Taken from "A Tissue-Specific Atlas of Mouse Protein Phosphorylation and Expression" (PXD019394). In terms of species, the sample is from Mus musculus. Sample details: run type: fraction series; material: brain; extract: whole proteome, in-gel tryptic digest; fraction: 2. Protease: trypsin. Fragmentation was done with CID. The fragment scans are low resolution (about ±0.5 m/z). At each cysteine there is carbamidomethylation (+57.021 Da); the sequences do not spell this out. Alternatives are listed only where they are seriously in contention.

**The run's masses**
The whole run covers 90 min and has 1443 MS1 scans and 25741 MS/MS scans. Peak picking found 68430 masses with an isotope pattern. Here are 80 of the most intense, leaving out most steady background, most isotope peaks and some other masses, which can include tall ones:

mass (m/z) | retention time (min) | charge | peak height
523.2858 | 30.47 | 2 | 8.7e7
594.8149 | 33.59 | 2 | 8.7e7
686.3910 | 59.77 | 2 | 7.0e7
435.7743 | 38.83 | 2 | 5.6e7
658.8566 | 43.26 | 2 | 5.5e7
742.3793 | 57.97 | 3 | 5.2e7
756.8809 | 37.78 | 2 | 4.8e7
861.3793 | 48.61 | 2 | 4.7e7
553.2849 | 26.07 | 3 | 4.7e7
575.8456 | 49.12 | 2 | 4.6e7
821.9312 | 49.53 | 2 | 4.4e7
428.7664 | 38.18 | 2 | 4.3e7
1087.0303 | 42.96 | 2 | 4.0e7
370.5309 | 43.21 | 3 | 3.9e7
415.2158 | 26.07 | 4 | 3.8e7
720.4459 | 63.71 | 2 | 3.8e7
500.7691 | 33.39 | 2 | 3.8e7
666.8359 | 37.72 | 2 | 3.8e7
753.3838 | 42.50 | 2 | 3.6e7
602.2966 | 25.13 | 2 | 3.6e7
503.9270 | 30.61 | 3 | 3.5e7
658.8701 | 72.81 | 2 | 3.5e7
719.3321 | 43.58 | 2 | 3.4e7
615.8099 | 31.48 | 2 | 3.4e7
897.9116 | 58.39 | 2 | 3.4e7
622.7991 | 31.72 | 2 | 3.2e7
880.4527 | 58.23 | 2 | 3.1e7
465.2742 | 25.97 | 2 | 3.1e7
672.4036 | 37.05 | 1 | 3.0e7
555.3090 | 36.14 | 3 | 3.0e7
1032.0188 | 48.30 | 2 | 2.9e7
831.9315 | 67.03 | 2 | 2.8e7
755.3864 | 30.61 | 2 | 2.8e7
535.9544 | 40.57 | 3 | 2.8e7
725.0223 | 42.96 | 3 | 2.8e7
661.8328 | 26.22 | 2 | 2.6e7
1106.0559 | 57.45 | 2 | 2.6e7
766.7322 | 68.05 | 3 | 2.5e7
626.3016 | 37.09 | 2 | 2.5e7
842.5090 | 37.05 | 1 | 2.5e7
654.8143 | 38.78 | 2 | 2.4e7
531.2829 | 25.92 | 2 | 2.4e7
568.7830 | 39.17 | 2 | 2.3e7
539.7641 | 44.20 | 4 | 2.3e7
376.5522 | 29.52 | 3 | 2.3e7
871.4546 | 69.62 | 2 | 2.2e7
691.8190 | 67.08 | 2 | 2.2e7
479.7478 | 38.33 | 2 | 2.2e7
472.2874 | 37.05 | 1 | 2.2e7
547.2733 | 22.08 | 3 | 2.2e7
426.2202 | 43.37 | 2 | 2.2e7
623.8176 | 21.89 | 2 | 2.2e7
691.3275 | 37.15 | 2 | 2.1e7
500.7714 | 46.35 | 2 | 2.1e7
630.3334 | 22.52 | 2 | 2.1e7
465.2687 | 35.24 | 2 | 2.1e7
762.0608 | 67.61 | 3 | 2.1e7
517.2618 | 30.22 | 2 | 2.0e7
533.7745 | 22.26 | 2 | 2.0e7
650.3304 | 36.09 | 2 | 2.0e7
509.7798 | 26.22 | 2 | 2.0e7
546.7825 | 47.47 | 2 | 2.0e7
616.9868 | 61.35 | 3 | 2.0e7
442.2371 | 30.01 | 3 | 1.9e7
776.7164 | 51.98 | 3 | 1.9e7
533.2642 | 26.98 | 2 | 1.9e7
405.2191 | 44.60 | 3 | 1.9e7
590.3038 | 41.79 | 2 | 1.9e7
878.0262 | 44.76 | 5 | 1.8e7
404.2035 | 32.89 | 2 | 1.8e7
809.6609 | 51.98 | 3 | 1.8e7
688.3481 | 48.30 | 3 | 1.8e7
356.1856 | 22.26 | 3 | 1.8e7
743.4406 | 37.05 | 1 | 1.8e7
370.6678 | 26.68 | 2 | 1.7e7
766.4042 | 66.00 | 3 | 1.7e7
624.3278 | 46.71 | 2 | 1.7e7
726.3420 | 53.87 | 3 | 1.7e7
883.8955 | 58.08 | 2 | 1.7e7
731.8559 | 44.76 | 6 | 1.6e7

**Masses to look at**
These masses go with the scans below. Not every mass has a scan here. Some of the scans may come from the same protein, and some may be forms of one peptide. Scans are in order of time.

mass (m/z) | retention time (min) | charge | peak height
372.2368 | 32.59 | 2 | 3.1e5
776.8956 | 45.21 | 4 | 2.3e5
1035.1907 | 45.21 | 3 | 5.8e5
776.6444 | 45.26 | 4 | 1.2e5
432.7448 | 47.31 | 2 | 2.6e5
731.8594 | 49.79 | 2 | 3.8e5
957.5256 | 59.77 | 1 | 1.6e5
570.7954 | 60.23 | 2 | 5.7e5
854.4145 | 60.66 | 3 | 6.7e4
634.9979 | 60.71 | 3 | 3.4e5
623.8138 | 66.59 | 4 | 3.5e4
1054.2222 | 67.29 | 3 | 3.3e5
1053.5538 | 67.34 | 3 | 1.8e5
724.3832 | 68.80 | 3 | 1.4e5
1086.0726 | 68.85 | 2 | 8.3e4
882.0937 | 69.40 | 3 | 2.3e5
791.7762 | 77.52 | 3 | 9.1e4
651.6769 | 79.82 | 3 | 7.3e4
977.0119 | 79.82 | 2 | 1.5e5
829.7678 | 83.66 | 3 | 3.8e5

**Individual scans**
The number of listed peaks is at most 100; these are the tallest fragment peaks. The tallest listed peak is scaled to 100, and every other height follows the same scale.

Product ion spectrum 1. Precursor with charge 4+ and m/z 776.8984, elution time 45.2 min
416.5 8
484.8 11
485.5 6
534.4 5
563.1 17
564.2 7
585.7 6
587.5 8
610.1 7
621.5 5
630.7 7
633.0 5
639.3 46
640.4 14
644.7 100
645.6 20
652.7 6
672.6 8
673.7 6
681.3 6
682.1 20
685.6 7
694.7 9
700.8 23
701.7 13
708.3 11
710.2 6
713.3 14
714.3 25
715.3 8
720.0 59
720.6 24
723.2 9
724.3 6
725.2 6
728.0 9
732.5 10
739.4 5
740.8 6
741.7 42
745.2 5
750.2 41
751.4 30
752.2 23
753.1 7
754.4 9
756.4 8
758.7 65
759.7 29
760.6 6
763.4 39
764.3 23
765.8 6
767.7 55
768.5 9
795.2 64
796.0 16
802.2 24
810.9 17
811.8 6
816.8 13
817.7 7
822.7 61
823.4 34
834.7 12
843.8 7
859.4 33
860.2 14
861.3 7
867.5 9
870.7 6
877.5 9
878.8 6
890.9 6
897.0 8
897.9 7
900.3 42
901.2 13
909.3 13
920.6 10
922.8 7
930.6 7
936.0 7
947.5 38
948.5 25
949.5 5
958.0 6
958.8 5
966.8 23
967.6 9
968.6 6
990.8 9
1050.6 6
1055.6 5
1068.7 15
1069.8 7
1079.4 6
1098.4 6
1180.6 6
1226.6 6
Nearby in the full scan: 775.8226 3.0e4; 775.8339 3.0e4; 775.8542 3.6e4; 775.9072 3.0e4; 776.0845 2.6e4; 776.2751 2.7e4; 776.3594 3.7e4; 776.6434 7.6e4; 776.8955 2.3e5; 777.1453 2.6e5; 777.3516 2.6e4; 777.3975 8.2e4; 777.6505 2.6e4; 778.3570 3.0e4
Possible sequences:
1) TPTPQNPPNPQSQQSTLYRPPSSLAPGSR with an M+1 precursor | about even, 45%
2) TPTPQNPPN[Deamidated]PQSQQSTLYRPPSSLAPGSR | less likely, 20%
3) TPTPQN[Deamidated]PPNPQSQQSTLYRPPSSLAPGSR | less likely, 10%
4) anything else | less likely, 25%
A deamidated peptide is hard to tell from a heavier isotope of the unmodified one.
From: Protein sidekick-2 (Sdk2, Q6V4S5), if the peptide is right
Fragment matches, assuming the first:
m/z 484.8: y10++
m/z 563.1: y11++
m/z 639.3: b6
m/z 640.4: b6 isotope
m/z 644.7: y18+++ or y12++
m/z 720.0: y20+++
m/z 756.4: y8-H2O
m/z 758.7: b14++
m/z 795.2: y15++
m/z 802.2: b15++
m/z 822.7: y23+++
m/z 859.4: y16++
m/z 909.3: b17++
m/z 947.5: b9
m/z 948.5: b9 isotope
m/z 966.8: y18++
m/z 990.8: b18++
m/z 1068.7: b19++

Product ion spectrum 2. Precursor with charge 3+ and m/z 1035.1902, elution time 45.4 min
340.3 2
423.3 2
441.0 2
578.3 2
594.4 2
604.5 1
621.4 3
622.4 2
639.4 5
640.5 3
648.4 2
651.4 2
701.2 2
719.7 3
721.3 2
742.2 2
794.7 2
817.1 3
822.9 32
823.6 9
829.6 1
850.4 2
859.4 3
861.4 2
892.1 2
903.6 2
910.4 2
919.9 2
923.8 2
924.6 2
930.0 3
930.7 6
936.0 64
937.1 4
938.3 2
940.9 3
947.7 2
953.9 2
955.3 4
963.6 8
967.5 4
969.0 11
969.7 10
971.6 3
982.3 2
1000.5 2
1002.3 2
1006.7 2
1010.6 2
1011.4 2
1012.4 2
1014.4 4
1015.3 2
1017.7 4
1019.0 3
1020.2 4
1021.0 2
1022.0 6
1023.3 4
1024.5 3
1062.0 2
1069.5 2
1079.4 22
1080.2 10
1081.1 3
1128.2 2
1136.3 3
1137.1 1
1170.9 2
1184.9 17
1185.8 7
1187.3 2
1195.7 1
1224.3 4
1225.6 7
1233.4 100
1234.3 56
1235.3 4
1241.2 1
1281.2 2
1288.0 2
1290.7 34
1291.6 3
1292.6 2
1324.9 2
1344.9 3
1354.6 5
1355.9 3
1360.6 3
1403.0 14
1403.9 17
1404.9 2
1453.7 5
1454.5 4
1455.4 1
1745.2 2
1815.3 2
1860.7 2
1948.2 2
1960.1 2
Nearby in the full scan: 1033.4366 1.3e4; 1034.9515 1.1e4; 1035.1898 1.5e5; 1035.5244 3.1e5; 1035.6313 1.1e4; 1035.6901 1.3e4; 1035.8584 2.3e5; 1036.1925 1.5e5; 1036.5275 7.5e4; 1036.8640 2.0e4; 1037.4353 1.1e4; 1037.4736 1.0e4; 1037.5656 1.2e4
Possible sequences:
1) TPTPQNPPNPQSQQSTLYRPPSSLAPGSR | highly likely, 90%
From: Protein sidekick-2 (Sdk2, Q6V4S5)
Fragment matches:
m/z 621.4: b6-H2O
m/z 639.4: b6
m/z 822.9: y23+++
m/z 963.6: y27-NH3+++ or y27-H2O+++
m/z 1079.4: y20++
m/z 1136.3: y21++
m/z 1184.9: y22++
m/z 1224.3: y23-H2O++
m/z 1233.4: y23++
m/z 1403.0: y26++

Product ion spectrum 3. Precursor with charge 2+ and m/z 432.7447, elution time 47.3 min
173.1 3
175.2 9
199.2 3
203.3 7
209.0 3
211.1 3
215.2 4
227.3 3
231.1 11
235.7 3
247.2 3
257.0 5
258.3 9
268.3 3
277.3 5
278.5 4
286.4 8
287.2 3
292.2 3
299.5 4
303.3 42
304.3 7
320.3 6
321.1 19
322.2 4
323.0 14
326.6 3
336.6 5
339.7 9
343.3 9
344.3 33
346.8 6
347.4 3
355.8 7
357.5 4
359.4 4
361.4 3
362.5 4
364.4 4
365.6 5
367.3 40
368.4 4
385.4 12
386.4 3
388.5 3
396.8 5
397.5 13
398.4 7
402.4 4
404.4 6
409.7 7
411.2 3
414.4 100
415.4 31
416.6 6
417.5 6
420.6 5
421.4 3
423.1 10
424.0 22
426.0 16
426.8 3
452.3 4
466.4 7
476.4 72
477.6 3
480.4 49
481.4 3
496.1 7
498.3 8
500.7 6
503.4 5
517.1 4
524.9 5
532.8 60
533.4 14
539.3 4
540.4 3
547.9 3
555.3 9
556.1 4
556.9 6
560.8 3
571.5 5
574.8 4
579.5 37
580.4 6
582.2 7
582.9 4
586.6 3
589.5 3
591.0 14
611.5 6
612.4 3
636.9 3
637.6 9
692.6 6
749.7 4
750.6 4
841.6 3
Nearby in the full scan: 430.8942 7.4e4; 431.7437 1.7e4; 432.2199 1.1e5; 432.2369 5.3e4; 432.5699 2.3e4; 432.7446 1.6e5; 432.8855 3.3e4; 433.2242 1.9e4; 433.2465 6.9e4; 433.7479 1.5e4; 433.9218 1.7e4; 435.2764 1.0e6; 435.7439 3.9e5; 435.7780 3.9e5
Possible sequences:
1) N[Deamidated]GLVLGYK | almost certain, 98%
From: Protein sidekick-2 (Sdk2, Q6V4S5)
Fragment matches:
m/z 173.1: b2
m/z 258.3: a3
m/z 268.3: b3-H2O
m/z 292.2: y2-H2O
m/z 367.3: y3
m/z 368.4: y3 isotope
m/z 385.4: b4
m/z 386.4: b4 isotope
m/z 424.0: precursor-H2O++
m/z 480.4: y4
m/z 498.3: b5
m/z 555.3: b6
m/z 556.1: b6 isotope
m/z 579.5: y5
m/z 580.4: y5 isotope

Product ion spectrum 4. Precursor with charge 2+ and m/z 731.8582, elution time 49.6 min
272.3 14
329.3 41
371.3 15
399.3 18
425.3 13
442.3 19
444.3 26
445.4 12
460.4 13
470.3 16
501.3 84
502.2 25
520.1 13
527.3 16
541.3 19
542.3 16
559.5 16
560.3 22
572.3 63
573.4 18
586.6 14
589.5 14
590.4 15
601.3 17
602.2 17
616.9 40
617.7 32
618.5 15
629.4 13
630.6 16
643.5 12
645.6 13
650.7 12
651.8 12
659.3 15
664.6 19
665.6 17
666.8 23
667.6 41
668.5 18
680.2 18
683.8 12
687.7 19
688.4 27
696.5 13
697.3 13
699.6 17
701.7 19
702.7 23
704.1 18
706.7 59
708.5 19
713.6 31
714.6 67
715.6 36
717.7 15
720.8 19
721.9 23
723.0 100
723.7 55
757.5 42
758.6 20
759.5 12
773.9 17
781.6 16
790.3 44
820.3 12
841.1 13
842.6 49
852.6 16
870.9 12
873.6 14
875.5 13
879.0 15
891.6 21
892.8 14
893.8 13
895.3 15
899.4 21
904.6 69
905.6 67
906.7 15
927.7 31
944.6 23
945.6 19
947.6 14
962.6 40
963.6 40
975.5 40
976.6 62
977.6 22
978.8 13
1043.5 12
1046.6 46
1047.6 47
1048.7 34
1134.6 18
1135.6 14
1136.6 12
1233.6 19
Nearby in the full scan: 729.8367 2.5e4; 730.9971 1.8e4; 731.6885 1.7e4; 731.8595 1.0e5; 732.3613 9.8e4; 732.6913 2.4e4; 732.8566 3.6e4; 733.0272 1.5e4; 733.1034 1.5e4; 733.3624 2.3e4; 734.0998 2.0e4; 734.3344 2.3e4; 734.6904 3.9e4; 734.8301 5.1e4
Possible sequences:
1) MVSVAAFNAAGDGPR | almost certain, 99%
From: Protein sidekick-2 (Sdk2, Q6V4S5)
Fragment matches:
m/z 272.3: y2
m/z 329.3: y3
m/z 399.3: b4-H2O
m/z 444.3: y4
m/z 460.4: a5
m/z 470.3: b5-H2O
m/z 501.3: y5
m/z 502.2: y5 isotope
m/z 541.3: b6-H2O
m/z 559.5: b6
m/z 572.3: y6
m/z 573.4: y6 isotope
m/z 616.9: y13++
m/z 643.5: y7
m/z 688.4: b7-H2O
m/z 723.0: precursor-H2O++
m/z 757.5: y8
m/z 758.6: y8 isotope
m/z 891.6: b9
m/z 892.8: b9 isotope
m/z 904.6: y9
m/z 944.6: b10-H2O
m/z 962.6: b10
m/z 975.5: y10
m/z 1046.6: y11
m/z 1134.6: b12
m/z 1135.6: b12 isotope

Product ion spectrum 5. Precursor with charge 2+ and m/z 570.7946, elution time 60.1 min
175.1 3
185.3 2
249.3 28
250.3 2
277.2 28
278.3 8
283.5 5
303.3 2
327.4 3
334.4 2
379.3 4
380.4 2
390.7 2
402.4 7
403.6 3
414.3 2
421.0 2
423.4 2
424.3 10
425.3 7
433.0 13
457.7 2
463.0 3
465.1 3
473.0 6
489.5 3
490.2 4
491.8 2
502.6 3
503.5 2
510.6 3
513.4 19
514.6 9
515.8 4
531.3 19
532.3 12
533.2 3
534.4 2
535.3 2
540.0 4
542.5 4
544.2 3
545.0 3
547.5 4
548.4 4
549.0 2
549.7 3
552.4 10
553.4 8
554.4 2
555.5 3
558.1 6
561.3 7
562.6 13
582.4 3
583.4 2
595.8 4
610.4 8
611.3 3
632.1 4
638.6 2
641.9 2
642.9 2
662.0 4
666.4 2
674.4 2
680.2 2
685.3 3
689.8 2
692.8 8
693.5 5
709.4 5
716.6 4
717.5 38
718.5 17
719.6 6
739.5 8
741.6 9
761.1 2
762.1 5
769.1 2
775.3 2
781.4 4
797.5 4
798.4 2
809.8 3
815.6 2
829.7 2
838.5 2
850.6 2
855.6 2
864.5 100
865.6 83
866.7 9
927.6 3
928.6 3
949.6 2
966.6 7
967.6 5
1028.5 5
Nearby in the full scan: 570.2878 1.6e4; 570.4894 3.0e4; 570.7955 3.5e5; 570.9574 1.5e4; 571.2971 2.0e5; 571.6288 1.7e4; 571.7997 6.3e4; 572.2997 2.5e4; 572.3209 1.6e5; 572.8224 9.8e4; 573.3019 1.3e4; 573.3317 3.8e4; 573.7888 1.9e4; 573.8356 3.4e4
Possible sequences:
1) IYFWEVQR | almost certain, 99%
From: Protein sidekick-2 (Sdk2, Q6V4S5)
Fragment matches:
m/z 175.1: y1
m/z 249.3: a2
m/z 277.2: b2
m/z 303.3: y2
m/z 402.4: y3
m/z 424.3: b3
m/z 433.0: y6++
m/z 513.4: y4-H2O
m/z 514.6: y4-H2O isotope
m/z 531.3: y4
m/z 562.6: precursor-NH3++
m/z 610.4: b4
m/z 611.3: b4 isotope
m/z 717.5: y5
m/z 718.5: y5 isotope
m/z 739.5: b5
m/z 838.5: b6
m/z 864.5: y6
m/z 949.6: b7-NH3
m/z 966.6: b7
m/z 967.6: b7 isotope

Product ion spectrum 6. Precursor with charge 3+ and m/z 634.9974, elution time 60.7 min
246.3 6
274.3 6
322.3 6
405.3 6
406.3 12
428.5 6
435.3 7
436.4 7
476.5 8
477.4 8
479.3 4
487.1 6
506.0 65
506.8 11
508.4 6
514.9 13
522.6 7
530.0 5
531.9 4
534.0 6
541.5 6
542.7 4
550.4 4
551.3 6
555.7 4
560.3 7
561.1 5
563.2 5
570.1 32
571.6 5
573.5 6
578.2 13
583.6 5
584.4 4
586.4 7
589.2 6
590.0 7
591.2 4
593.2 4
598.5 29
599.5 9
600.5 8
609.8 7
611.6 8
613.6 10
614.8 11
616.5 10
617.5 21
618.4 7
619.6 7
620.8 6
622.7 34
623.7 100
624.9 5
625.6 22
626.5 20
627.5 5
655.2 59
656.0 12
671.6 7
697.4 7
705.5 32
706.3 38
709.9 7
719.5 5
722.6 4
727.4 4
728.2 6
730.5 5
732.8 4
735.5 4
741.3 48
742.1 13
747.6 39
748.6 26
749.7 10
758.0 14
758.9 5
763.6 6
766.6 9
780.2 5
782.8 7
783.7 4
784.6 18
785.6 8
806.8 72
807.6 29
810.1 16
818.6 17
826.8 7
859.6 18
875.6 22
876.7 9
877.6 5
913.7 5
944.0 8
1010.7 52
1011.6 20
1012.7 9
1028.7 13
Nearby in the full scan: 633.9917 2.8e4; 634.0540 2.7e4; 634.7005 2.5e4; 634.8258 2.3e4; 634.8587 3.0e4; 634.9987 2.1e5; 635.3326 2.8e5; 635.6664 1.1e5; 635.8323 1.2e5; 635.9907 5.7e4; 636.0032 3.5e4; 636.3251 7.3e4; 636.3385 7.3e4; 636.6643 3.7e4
Possible sequences:
1) QYMATGLKPESVYLFR | almost certain, 99%
From: Protein sidekick-2 (Sdk2, Q6V4S5)
Fragment matches:
m/z 322.3: y2
m/z 405.3: b3-H2O
m/z 406.3: b3-NH3
m/z 435.3: y3
m/z 506.0: y8++
m/z 570.1: y9++
m/z 598.5: y4
m/z 599.5: y4 isotope
m/z 655.2: y11++
m/z 697.4: y5
m/z 705.5: y12++
m/z 741.3: y13++
m/z 747.6: b7-H2O
m/z 784.6: y6
m/z 785.6: y6 isotope
m/z 806.8: y14++
m/z 875.6: b8-H2O
m/z 876.7: b8-H2O isotope
m/z 1010.7: y8
m/z 1011.6: y8 isotope

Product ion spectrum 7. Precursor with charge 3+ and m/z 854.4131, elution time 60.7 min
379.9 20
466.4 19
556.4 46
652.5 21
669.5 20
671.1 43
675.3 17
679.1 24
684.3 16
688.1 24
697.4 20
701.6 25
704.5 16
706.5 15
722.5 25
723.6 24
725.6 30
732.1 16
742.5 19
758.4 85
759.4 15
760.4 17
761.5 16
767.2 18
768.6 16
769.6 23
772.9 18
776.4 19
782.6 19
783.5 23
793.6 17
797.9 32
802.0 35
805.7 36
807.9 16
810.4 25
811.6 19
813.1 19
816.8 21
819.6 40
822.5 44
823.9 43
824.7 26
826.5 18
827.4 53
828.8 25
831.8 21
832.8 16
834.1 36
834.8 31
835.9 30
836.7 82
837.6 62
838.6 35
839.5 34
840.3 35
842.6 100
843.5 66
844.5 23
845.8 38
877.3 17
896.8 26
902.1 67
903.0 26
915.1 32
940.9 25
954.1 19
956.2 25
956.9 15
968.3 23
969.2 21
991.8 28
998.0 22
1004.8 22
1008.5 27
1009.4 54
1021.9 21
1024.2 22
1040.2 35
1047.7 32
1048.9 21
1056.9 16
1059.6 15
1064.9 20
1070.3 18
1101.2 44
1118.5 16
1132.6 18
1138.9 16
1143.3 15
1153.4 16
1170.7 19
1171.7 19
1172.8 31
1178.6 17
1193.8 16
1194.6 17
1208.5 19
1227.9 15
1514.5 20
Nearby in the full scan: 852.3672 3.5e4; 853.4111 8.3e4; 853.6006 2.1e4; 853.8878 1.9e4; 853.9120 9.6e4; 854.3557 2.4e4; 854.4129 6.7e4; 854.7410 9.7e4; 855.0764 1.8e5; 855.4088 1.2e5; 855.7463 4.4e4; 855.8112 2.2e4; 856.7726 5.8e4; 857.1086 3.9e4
Possible sequences: no reliable match

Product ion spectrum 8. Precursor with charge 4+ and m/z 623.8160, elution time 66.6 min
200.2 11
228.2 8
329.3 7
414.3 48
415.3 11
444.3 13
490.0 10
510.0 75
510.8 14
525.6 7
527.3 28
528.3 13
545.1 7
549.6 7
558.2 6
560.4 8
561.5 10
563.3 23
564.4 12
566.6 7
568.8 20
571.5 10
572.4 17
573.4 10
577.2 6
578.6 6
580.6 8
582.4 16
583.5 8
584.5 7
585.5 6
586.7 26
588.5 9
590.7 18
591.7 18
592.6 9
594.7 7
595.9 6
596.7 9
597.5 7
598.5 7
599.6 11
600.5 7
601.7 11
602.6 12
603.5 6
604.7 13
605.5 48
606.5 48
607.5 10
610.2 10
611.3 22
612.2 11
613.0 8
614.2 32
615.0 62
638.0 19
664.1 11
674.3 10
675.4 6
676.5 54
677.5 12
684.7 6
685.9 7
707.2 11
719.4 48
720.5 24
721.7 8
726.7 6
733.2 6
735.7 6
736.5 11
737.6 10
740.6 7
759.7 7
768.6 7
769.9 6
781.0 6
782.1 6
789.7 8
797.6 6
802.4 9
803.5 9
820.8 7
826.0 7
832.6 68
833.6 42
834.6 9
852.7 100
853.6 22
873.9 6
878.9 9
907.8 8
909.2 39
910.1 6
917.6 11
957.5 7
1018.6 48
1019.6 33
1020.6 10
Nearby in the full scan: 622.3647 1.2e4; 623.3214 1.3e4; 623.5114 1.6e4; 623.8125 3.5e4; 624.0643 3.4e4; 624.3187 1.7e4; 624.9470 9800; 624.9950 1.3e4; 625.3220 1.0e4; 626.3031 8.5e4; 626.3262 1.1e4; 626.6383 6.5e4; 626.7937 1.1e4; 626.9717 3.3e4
Possible sequences:
1) THEDVPGPVGHLSFN[Deamidated]DILDTSLK | highly likely, 85%
2) anything else | less likely, 15%
From: Protein sidekick-2 (Sdk2, Q6V4S5)
Fragment matches:
m/z 329.3: y3-H2O
m/z 414.3: b12+++
m/z 563.3: y5
m/z 582.4: b5
m/z 583.5: b5 isotope
m/z 586.7: y16+++
m/z 605.5: y17+++
m/z 664.1: b13++
m/z 676.5: y6
m/z 677.5: y6 isotope
m/z 736.5: b7
m/z 781.0: y14++
m/z 789.7: y7
m/z 852.7: b16++
m/z 878.9: y16++
m/z 907.8: y17++
m/z 909.2: b17++

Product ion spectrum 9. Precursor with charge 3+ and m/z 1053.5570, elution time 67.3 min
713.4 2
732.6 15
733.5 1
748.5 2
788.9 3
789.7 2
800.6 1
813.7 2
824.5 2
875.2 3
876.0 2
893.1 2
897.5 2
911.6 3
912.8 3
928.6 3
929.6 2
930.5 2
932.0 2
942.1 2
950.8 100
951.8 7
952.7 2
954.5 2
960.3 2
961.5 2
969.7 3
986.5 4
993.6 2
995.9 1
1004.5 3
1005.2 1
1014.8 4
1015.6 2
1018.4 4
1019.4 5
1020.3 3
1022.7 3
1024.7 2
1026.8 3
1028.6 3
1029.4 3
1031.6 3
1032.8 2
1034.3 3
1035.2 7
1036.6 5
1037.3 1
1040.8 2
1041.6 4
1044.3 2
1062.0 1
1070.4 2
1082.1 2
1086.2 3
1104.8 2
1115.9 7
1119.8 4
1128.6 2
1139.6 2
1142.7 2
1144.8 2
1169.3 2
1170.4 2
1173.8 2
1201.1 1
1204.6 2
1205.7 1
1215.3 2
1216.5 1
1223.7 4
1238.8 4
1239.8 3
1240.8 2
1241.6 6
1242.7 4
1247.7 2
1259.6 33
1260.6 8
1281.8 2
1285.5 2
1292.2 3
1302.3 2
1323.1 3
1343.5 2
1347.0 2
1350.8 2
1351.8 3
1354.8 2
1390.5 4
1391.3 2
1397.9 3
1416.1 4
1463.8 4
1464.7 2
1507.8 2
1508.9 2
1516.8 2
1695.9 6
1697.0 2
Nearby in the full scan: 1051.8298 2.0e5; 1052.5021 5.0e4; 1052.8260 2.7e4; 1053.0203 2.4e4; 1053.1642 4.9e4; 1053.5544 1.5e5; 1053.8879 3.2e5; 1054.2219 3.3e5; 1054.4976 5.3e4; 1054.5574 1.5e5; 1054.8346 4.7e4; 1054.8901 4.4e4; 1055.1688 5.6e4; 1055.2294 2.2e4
Possible sequences:
1) GQGQVSASTISSGVPPELPGAPTNLGISNIGPR | highly likely, 90%
From: Protein sidekick-2 (Sdk2, Q6V4S5)
Fragment matches:
m/z 732.6: y15++
m/z 788.9: y16++
m/z 911.6: b10-H2O
m/z 950.8: y19++
m/z 1028.6: y21++
m/z 1040.8: y10
m/z 1173.8: b25++
m/z 1238.8: y12
m/z 1239.8: y12 isotope
m/z 1241.6: b14-H2O
m/z 1259.6: b14
m/z 1260.6: b14 isotope
m/z 1463.8: y15
m/z 1464.7: y15 isotope
m/z 1695.9: b18
m/z 1697.0: b18 isotope

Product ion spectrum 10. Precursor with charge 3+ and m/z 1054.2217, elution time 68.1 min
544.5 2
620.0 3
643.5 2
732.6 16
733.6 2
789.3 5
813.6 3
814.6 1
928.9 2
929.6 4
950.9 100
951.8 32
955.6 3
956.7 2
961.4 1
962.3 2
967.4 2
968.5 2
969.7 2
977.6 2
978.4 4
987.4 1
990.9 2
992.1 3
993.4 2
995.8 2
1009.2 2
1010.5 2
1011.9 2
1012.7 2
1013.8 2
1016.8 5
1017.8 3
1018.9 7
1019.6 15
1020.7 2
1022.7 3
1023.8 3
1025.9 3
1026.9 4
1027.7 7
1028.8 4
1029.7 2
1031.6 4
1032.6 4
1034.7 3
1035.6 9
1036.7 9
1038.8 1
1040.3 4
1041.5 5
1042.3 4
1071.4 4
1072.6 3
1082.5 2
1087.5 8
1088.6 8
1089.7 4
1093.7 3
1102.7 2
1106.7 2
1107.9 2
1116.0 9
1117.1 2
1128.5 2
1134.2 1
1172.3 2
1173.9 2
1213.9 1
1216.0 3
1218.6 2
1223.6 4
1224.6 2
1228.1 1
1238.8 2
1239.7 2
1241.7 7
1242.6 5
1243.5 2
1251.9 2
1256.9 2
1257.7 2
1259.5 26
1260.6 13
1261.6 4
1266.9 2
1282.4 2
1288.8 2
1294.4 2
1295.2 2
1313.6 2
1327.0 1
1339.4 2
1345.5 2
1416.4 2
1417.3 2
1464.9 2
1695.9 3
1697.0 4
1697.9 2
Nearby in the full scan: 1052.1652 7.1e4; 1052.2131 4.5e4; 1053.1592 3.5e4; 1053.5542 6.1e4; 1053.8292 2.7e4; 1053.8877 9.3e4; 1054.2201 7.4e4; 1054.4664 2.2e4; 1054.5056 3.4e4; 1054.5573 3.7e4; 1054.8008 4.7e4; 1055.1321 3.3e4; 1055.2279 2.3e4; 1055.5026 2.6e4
Possible sequences:
1) GQGQVSASTISSGVPPELPGAPTN[Deamidated]LGISNIGPR with an M+1 precursor | about even, 55%
2) GQGQVSASTISSGVPPELPGAPTNLGISN[Deamidated]IGPR with an M+1 precursor | less likely, 30%
3) anything else | less likely, 15%
From: Protein sidekick-2 (Sdk2, Q6V4S5)
Fragment matches, assuming the first:
m/z 643.5: y6
m/z 732.6: y15++
m/z 789.3: y16++
m/z 929.6: b10
m/z 950.9: y19++
m/z 1041.5: y10
m/z 1042.3: y10 isotope
m/z 1116.0: y23++
m/z 1241.7: b14-H2O
m/z 1259.5: b14
m/z 1260.6: b14 isotope
m/z 1695.9: b18

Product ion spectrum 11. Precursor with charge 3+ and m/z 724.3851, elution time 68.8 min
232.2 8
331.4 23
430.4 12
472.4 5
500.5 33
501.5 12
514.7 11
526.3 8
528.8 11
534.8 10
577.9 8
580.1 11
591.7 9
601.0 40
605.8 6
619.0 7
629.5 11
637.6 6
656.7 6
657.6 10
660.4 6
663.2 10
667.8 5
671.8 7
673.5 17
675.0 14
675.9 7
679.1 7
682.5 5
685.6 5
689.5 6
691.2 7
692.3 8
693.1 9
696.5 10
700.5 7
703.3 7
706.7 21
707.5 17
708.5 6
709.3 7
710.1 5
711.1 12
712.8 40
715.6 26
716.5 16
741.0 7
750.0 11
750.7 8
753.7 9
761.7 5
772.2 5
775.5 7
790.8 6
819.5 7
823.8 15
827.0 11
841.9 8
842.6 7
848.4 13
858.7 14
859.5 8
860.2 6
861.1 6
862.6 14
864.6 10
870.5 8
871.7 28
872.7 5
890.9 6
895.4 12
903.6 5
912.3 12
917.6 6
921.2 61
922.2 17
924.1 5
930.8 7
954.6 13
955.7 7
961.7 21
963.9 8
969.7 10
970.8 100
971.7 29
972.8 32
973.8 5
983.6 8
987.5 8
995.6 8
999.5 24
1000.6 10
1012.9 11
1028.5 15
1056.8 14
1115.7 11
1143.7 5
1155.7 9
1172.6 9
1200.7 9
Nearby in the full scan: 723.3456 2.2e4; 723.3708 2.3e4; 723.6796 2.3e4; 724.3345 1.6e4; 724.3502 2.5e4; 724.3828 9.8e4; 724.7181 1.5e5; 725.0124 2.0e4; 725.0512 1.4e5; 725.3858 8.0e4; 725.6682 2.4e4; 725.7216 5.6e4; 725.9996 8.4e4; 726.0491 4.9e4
Possible sequences:
1) VQVQAFNAIGSGPWSQAVVGR | almost certain, 99%
From: Protein sidekick-2 (Sdk2, Q6V4S5)
Fragment matches:
m/z 232.2: y2
m/z 331.4: y3
m/z 430.4: y4
m/z 500.5: y9++
m/z 526.3: b5
m/z 528.8: y10++
m/z 601.0: y12++
m/z 629.5: y6
m/z 657.6: y13++
m/z 673.5: b6
m/z 693.1: y14++
m/z 750.0: y15++
m/z 772.2: b15++
m/z 823.8: y16++
m/z 858.7: b8
m/z 862.6: b17-H2O++
m/z 871.7: b17++
m/z 912.3: b18-H2O++
m/z 921.2: b18++
m/z 954.6: b9-NH3
m/z 955.7: b9-NH3 isotope
m/z 961.7: b19-H2O++
m/z 970.8: b19++
m/z 972.8: y19++
m/z 999.5: b20++ or y9
m/z 1028.5: b10
m/z 1056.8: y10
m/z 1115.7: b11
m/z 1143.7: y11
m/z 1172.6: b12
m/z 1200.7: y12

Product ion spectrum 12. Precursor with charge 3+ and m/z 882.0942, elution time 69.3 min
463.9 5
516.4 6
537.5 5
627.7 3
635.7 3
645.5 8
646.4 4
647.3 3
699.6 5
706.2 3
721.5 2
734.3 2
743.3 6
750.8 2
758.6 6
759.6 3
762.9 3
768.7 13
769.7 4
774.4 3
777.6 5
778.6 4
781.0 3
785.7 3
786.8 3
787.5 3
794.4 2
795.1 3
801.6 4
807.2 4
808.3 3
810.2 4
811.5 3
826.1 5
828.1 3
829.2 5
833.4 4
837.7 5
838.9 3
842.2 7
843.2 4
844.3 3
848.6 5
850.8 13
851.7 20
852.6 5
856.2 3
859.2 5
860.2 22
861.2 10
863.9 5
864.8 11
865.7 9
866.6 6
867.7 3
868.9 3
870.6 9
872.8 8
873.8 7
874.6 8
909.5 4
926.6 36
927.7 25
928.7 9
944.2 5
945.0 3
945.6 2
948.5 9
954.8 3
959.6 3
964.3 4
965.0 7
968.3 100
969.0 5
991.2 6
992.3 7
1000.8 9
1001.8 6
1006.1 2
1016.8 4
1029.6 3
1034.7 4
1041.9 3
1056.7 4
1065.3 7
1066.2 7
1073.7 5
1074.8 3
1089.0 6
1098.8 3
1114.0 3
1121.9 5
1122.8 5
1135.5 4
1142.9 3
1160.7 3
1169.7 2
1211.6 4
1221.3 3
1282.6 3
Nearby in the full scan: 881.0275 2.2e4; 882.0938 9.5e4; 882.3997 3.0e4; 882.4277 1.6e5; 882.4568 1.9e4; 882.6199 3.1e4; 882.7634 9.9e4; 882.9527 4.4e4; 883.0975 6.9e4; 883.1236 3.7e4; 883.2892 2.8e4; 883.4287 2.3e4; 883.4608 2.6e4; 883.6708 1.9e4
Possible sequences:
1) SGALGHGEMLSLDESSFPALELNNR | highly likely, 90%
From: Protein sidekick-2 (Sdk2, Q6V4S5)
Fragment matches:
m/z 516.4: y4
m/z 645.5: y5
m/z 646.4: y5 isotope
m/z 850.8: b17-H2O++
m/z 860.2: b17++
m/z 926.6: y8
m/z 927.7: y8 isotope
m/z 968.3: y17++
m/z 1000.8: b20++
m/z 1073.7: y9
m/z 1074.8: y9 isotope
m/z 1160.7: y10

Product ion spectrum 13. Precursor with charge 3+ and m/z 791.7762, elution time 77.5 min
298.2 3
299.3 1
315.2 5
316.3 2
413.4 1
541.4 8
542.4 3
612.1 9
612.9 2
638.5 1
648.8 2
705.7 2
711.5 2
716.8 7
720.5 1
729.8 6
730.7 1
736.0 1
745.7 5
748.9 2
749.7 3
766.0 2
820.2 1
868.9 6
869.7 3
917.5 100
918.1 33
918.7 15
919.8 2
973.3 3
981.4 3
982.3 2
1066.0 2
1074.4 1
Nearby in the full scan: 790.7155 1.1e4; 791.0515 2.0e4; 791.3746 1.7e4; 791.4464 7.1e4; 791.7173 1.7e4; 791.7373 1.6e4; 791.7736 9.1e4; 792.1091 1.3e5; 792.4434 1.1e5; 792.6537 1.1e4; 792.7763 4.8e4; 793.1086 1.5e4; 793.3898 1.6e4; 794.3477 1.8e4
Possible sequences:
1) LIWQPPAAPN[Deamidated]GIILAYQITHR | about even, 60%
2) LIWQPPAAPNGIILAYQ[Deamidated]ITHR | less likely, 5%
3) anything else | less likely, 35%
The fragments leave the site open.
From: Protein sidekick-2 (Sdk2, Q6V4S5), if the peptide is right
Fragment matches, assuming the first:
m/z 541.4: b4
m/z 542.4: b4 isotope
m/z 612.1: y17+++
m/z 748.9: y13++
m/z 868.9: y16++
m/z 917.5: y17++

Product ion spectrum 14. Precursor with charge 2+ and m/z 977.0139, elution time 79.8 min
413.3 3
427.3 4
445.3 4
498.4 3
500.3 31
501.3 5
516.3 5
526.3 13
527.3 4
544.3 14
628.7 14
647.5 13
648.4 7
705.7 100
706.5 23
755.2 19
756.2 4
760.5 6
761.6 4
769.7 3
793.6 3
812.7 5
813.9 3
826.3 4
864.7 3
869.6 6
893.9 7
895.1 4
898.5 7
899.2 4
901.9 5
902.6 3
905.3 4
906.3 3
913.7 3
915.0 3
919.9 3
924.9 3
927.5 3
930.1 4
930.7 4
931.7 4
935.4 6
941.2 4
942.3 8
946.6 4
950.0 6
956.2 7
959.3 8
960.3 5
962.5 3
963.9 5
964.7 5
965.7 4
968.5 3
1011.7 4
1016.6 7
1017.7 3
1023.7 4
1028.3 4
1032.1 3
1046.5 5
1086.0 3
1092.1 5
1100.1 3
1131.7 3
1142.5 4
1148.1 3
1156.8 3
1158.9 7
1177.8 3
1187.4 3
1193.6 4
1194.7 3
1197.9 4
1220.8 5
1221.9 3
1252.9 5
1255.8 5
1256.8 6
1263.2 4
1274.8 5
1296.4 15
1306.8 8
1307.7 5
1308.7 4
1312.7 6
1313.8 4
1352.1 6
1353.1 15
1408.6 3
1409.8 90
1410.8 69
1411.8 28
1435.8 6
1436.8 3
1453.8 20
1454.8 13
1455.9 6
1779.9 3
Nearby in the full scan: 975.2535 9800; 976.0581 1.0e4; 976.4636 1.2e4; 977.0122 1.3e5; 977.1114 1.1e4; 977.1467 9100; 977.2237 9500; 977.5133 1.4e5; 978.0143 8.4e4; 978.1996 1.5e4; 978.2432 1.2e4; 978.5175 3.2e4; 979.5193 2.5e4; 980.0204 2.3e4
Possible sequences:
1) TLDDVPGPPMGILFPEVR | almost certain, 99%
From: Protein sidekick-2 (Sdk2, Q6V4S5)
Fragment matches:
m/z 427.3: b4-H2O
m/z 445.3: b4
m/z 500.3: y4
m/z 501.3: y4 isotope
m/z 516.3: a5
m/z 526.3: b5-H2O
m/z 527.3: b5-H2O isotope
m/z 544.3: b5
m/z 628.7: y11++
m/z 647.5: y5
m/z 648.4: y5 isotope
m/z 705.7: y13++
m/z 755.2: y14++
m/z 760.5: y6
m/z 930.7: y8
m/z 1023.7: b10
m/z 1158.9: y10
m/z 1193.6: b12
m/z 1194.7: b12 isotope
m/z 1255.8: y11
m/z 1306.8: b13
m/z 1307.7: b13 isotope
m/z 1312.7: y12
m/z 1313.8: y12 isotope
m/z 1409.8: y13
m/z 1410.8: y13 isotope
m/z 1435.8: b14-H2O
m/z 1436.8: b14-H2O isotope
m/z 1453.8: b14
m/z 1454.8: b14 isotope

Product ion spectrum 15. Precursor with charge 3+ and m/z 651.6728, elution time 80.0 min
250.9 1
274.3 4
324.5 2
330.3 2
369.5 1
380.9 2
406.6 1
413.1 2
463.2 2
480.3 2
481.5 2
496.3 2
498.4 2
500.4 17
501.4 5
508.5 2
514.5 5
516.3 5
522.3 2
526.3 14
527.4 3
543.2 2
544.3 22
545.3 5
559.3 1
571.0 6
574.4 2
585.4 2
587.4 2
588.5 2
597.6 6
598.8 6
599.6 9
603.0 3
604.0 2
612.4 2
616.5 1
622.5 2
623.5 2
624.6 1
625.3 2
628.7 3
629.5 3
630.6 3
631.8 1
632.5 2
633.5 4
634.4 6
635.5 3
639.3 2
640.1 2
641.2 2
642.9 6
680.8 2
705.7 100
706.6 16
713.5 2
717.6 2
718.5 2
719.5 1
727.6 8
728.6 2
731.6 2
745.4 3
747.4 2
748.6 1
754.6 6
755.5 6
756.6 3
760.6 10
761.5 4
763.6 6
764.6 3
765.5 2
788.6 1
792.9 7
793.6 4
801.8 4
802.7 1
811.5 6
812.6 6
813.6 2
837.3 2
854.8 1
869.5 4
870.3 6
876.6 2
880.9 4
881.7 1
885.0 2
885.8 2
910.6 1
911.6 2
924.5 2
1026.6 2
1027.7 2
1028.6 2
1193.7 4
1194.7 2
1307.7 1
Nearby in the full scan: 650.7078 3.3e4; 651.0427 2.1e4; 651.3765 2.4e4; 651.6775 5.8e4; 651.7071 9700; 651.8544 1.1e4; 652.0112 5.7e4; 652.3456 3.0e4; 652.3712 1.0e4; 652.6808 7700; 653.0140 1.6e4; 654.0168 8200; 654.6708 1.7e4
Same neutral mass as scan 14, at another charge and at about the same time. The peaks in common include that scan's b5, b12, y4, y6 and y13++.
Possible sequences:
1) TLDDVPGPPMGILFPEVR | highly likely, 90%
From: Protein sidekick-2 (Sdk2, Q6V4S5)
Fragment matches:
m/z 274.3: y2
m/z 500.4: y4
m/z 501.4: y4 isotope
m/z 526.3: b5-H2O
m/z 527.4: b5-H2O isotope
m/z 544.3: b5
m/z 545.3: b5 isotope
m/z 641.2: b6
m/z 705.7: y13++
m/z 727.6: b14++
m/z 760.6: y6
m/z 761.5: y6 isotope
m/z 812.6: y15++
m/z 1193.7: b12
m/z 1194.7: b12 isotope

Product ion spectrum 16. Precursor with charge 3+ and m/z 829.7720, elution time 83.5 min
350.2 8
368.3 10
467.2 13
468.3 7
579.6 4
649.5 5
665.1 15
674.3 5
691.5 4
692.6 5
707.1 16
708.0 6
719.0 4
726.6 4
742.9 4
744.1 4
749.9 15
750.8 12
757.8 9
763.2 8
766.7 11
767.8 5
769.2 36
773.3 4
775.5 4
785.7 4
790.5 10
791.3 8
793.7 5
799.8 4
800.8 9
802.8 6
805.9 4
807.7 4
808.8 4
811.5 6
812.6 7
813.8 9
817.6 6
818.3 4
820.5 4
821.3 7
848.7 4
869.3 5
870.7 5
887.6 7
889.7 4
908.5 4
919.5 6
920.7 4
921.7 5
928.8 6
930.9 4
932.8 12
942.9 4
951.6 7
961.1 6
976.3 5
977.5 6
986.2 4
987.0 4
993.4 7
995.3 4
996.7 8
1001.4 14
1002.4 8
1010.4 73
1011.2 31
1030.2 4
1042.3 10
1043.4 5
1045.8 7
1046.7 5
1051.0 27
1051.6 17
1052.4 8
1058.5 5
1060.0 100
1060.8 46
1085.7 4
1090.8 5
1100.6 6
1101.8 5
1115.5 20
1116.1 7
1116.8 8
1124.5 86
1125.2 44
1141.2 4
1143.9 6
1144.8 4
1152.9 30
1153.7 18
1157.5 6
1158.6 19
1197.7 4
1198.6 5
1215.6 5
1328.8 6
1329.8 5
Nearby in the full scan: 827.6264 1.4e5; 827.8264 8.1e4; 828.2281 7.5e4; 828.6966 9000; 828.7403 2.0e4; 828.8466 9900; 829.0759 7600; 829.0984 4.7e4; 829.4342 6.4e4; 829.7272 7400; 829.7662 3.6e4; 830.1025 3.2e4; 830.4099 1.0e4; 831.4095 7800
Possible sequences: no reliable match

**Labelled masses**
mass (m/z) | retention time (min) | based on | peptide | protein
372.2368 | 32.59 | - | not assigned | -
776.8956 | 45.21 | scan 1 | TPTPQNPPNPQSQQSTLYRPPSSLAPGSR with an M+1 precursor (only a guess) | Sdk2, if the peptide is right
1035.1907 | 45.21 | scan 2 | TPTPQNPPNPQSQQSTLYRPPSSLAPGSR | Sdk2
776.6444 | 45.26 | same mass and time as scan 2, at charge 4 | TPTPQNPPNPQSQQSTLYRPPSSLAPGSR | Sdk2
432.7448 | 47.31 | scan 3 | N[Deamidated]GLVLGYK | Sdk2
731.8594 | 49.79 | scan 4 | MVSVAAFNAAGDGPR | Sdk2
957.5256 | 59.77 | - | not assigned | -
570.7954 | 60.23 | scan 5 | IYFWEVQR | Sdk2
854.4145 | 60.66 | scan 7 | not assigned | -
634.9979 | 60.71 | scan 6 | QYMATGLKPESVYLFR | Sdk2
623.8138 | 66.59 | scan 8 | THEDVPGPVGHLSFN[Deamidated]DILDTSLK | Sdk2
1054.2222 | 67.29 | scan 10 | GQGQVSASTISSGVPPELPGAPTN[Deamidated]LGISNIGPR with an M+1 precursor (uncertain) | Sdk2
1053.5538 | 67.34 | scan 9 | GQGQVSASTISSGVPPELPGAPTNLGISNIGPR | Sdk2
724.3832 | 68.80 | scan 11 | VQVQAFNAIGSGPWSQAVVGR | Sdk2
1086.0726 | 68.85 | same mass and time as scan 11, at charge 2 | VQVQAFNAIGSGPWSQAVVGR | Sdk2
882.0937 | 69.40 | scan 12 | SGALGHGEMLSLDESSFPALELNNR | Sdk2
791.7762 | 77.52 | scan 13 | LIWQPPAAPN[Deamidated]GIILAYQITHR (uncertain) | Sdk2, if the peptide is right
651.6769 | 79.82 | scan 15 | TLDDVPGPPMGILFPEVR | Sdk2
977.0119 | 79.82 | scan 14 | TLDDVPGPPMGILFPEVR | Sdk2
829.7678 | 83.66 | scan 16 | not assigned | -

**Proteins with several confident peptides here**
- Scans 2, 3, 4, 5, 6, 8, 9, 10, 11, 12, 14 and 15: 10 peptides of Protein sidekick-2 (Sdk2, Q6V4S5). These scans cover residues 894-916, 979-1011, 1177-1197, 1233-1240, 1300-1317, 1363-1378, 1665-1672, 1701-1715, 1976-2000 and 2138-2166 of its 2176 residues. Scans 1 and 13 may belong here too.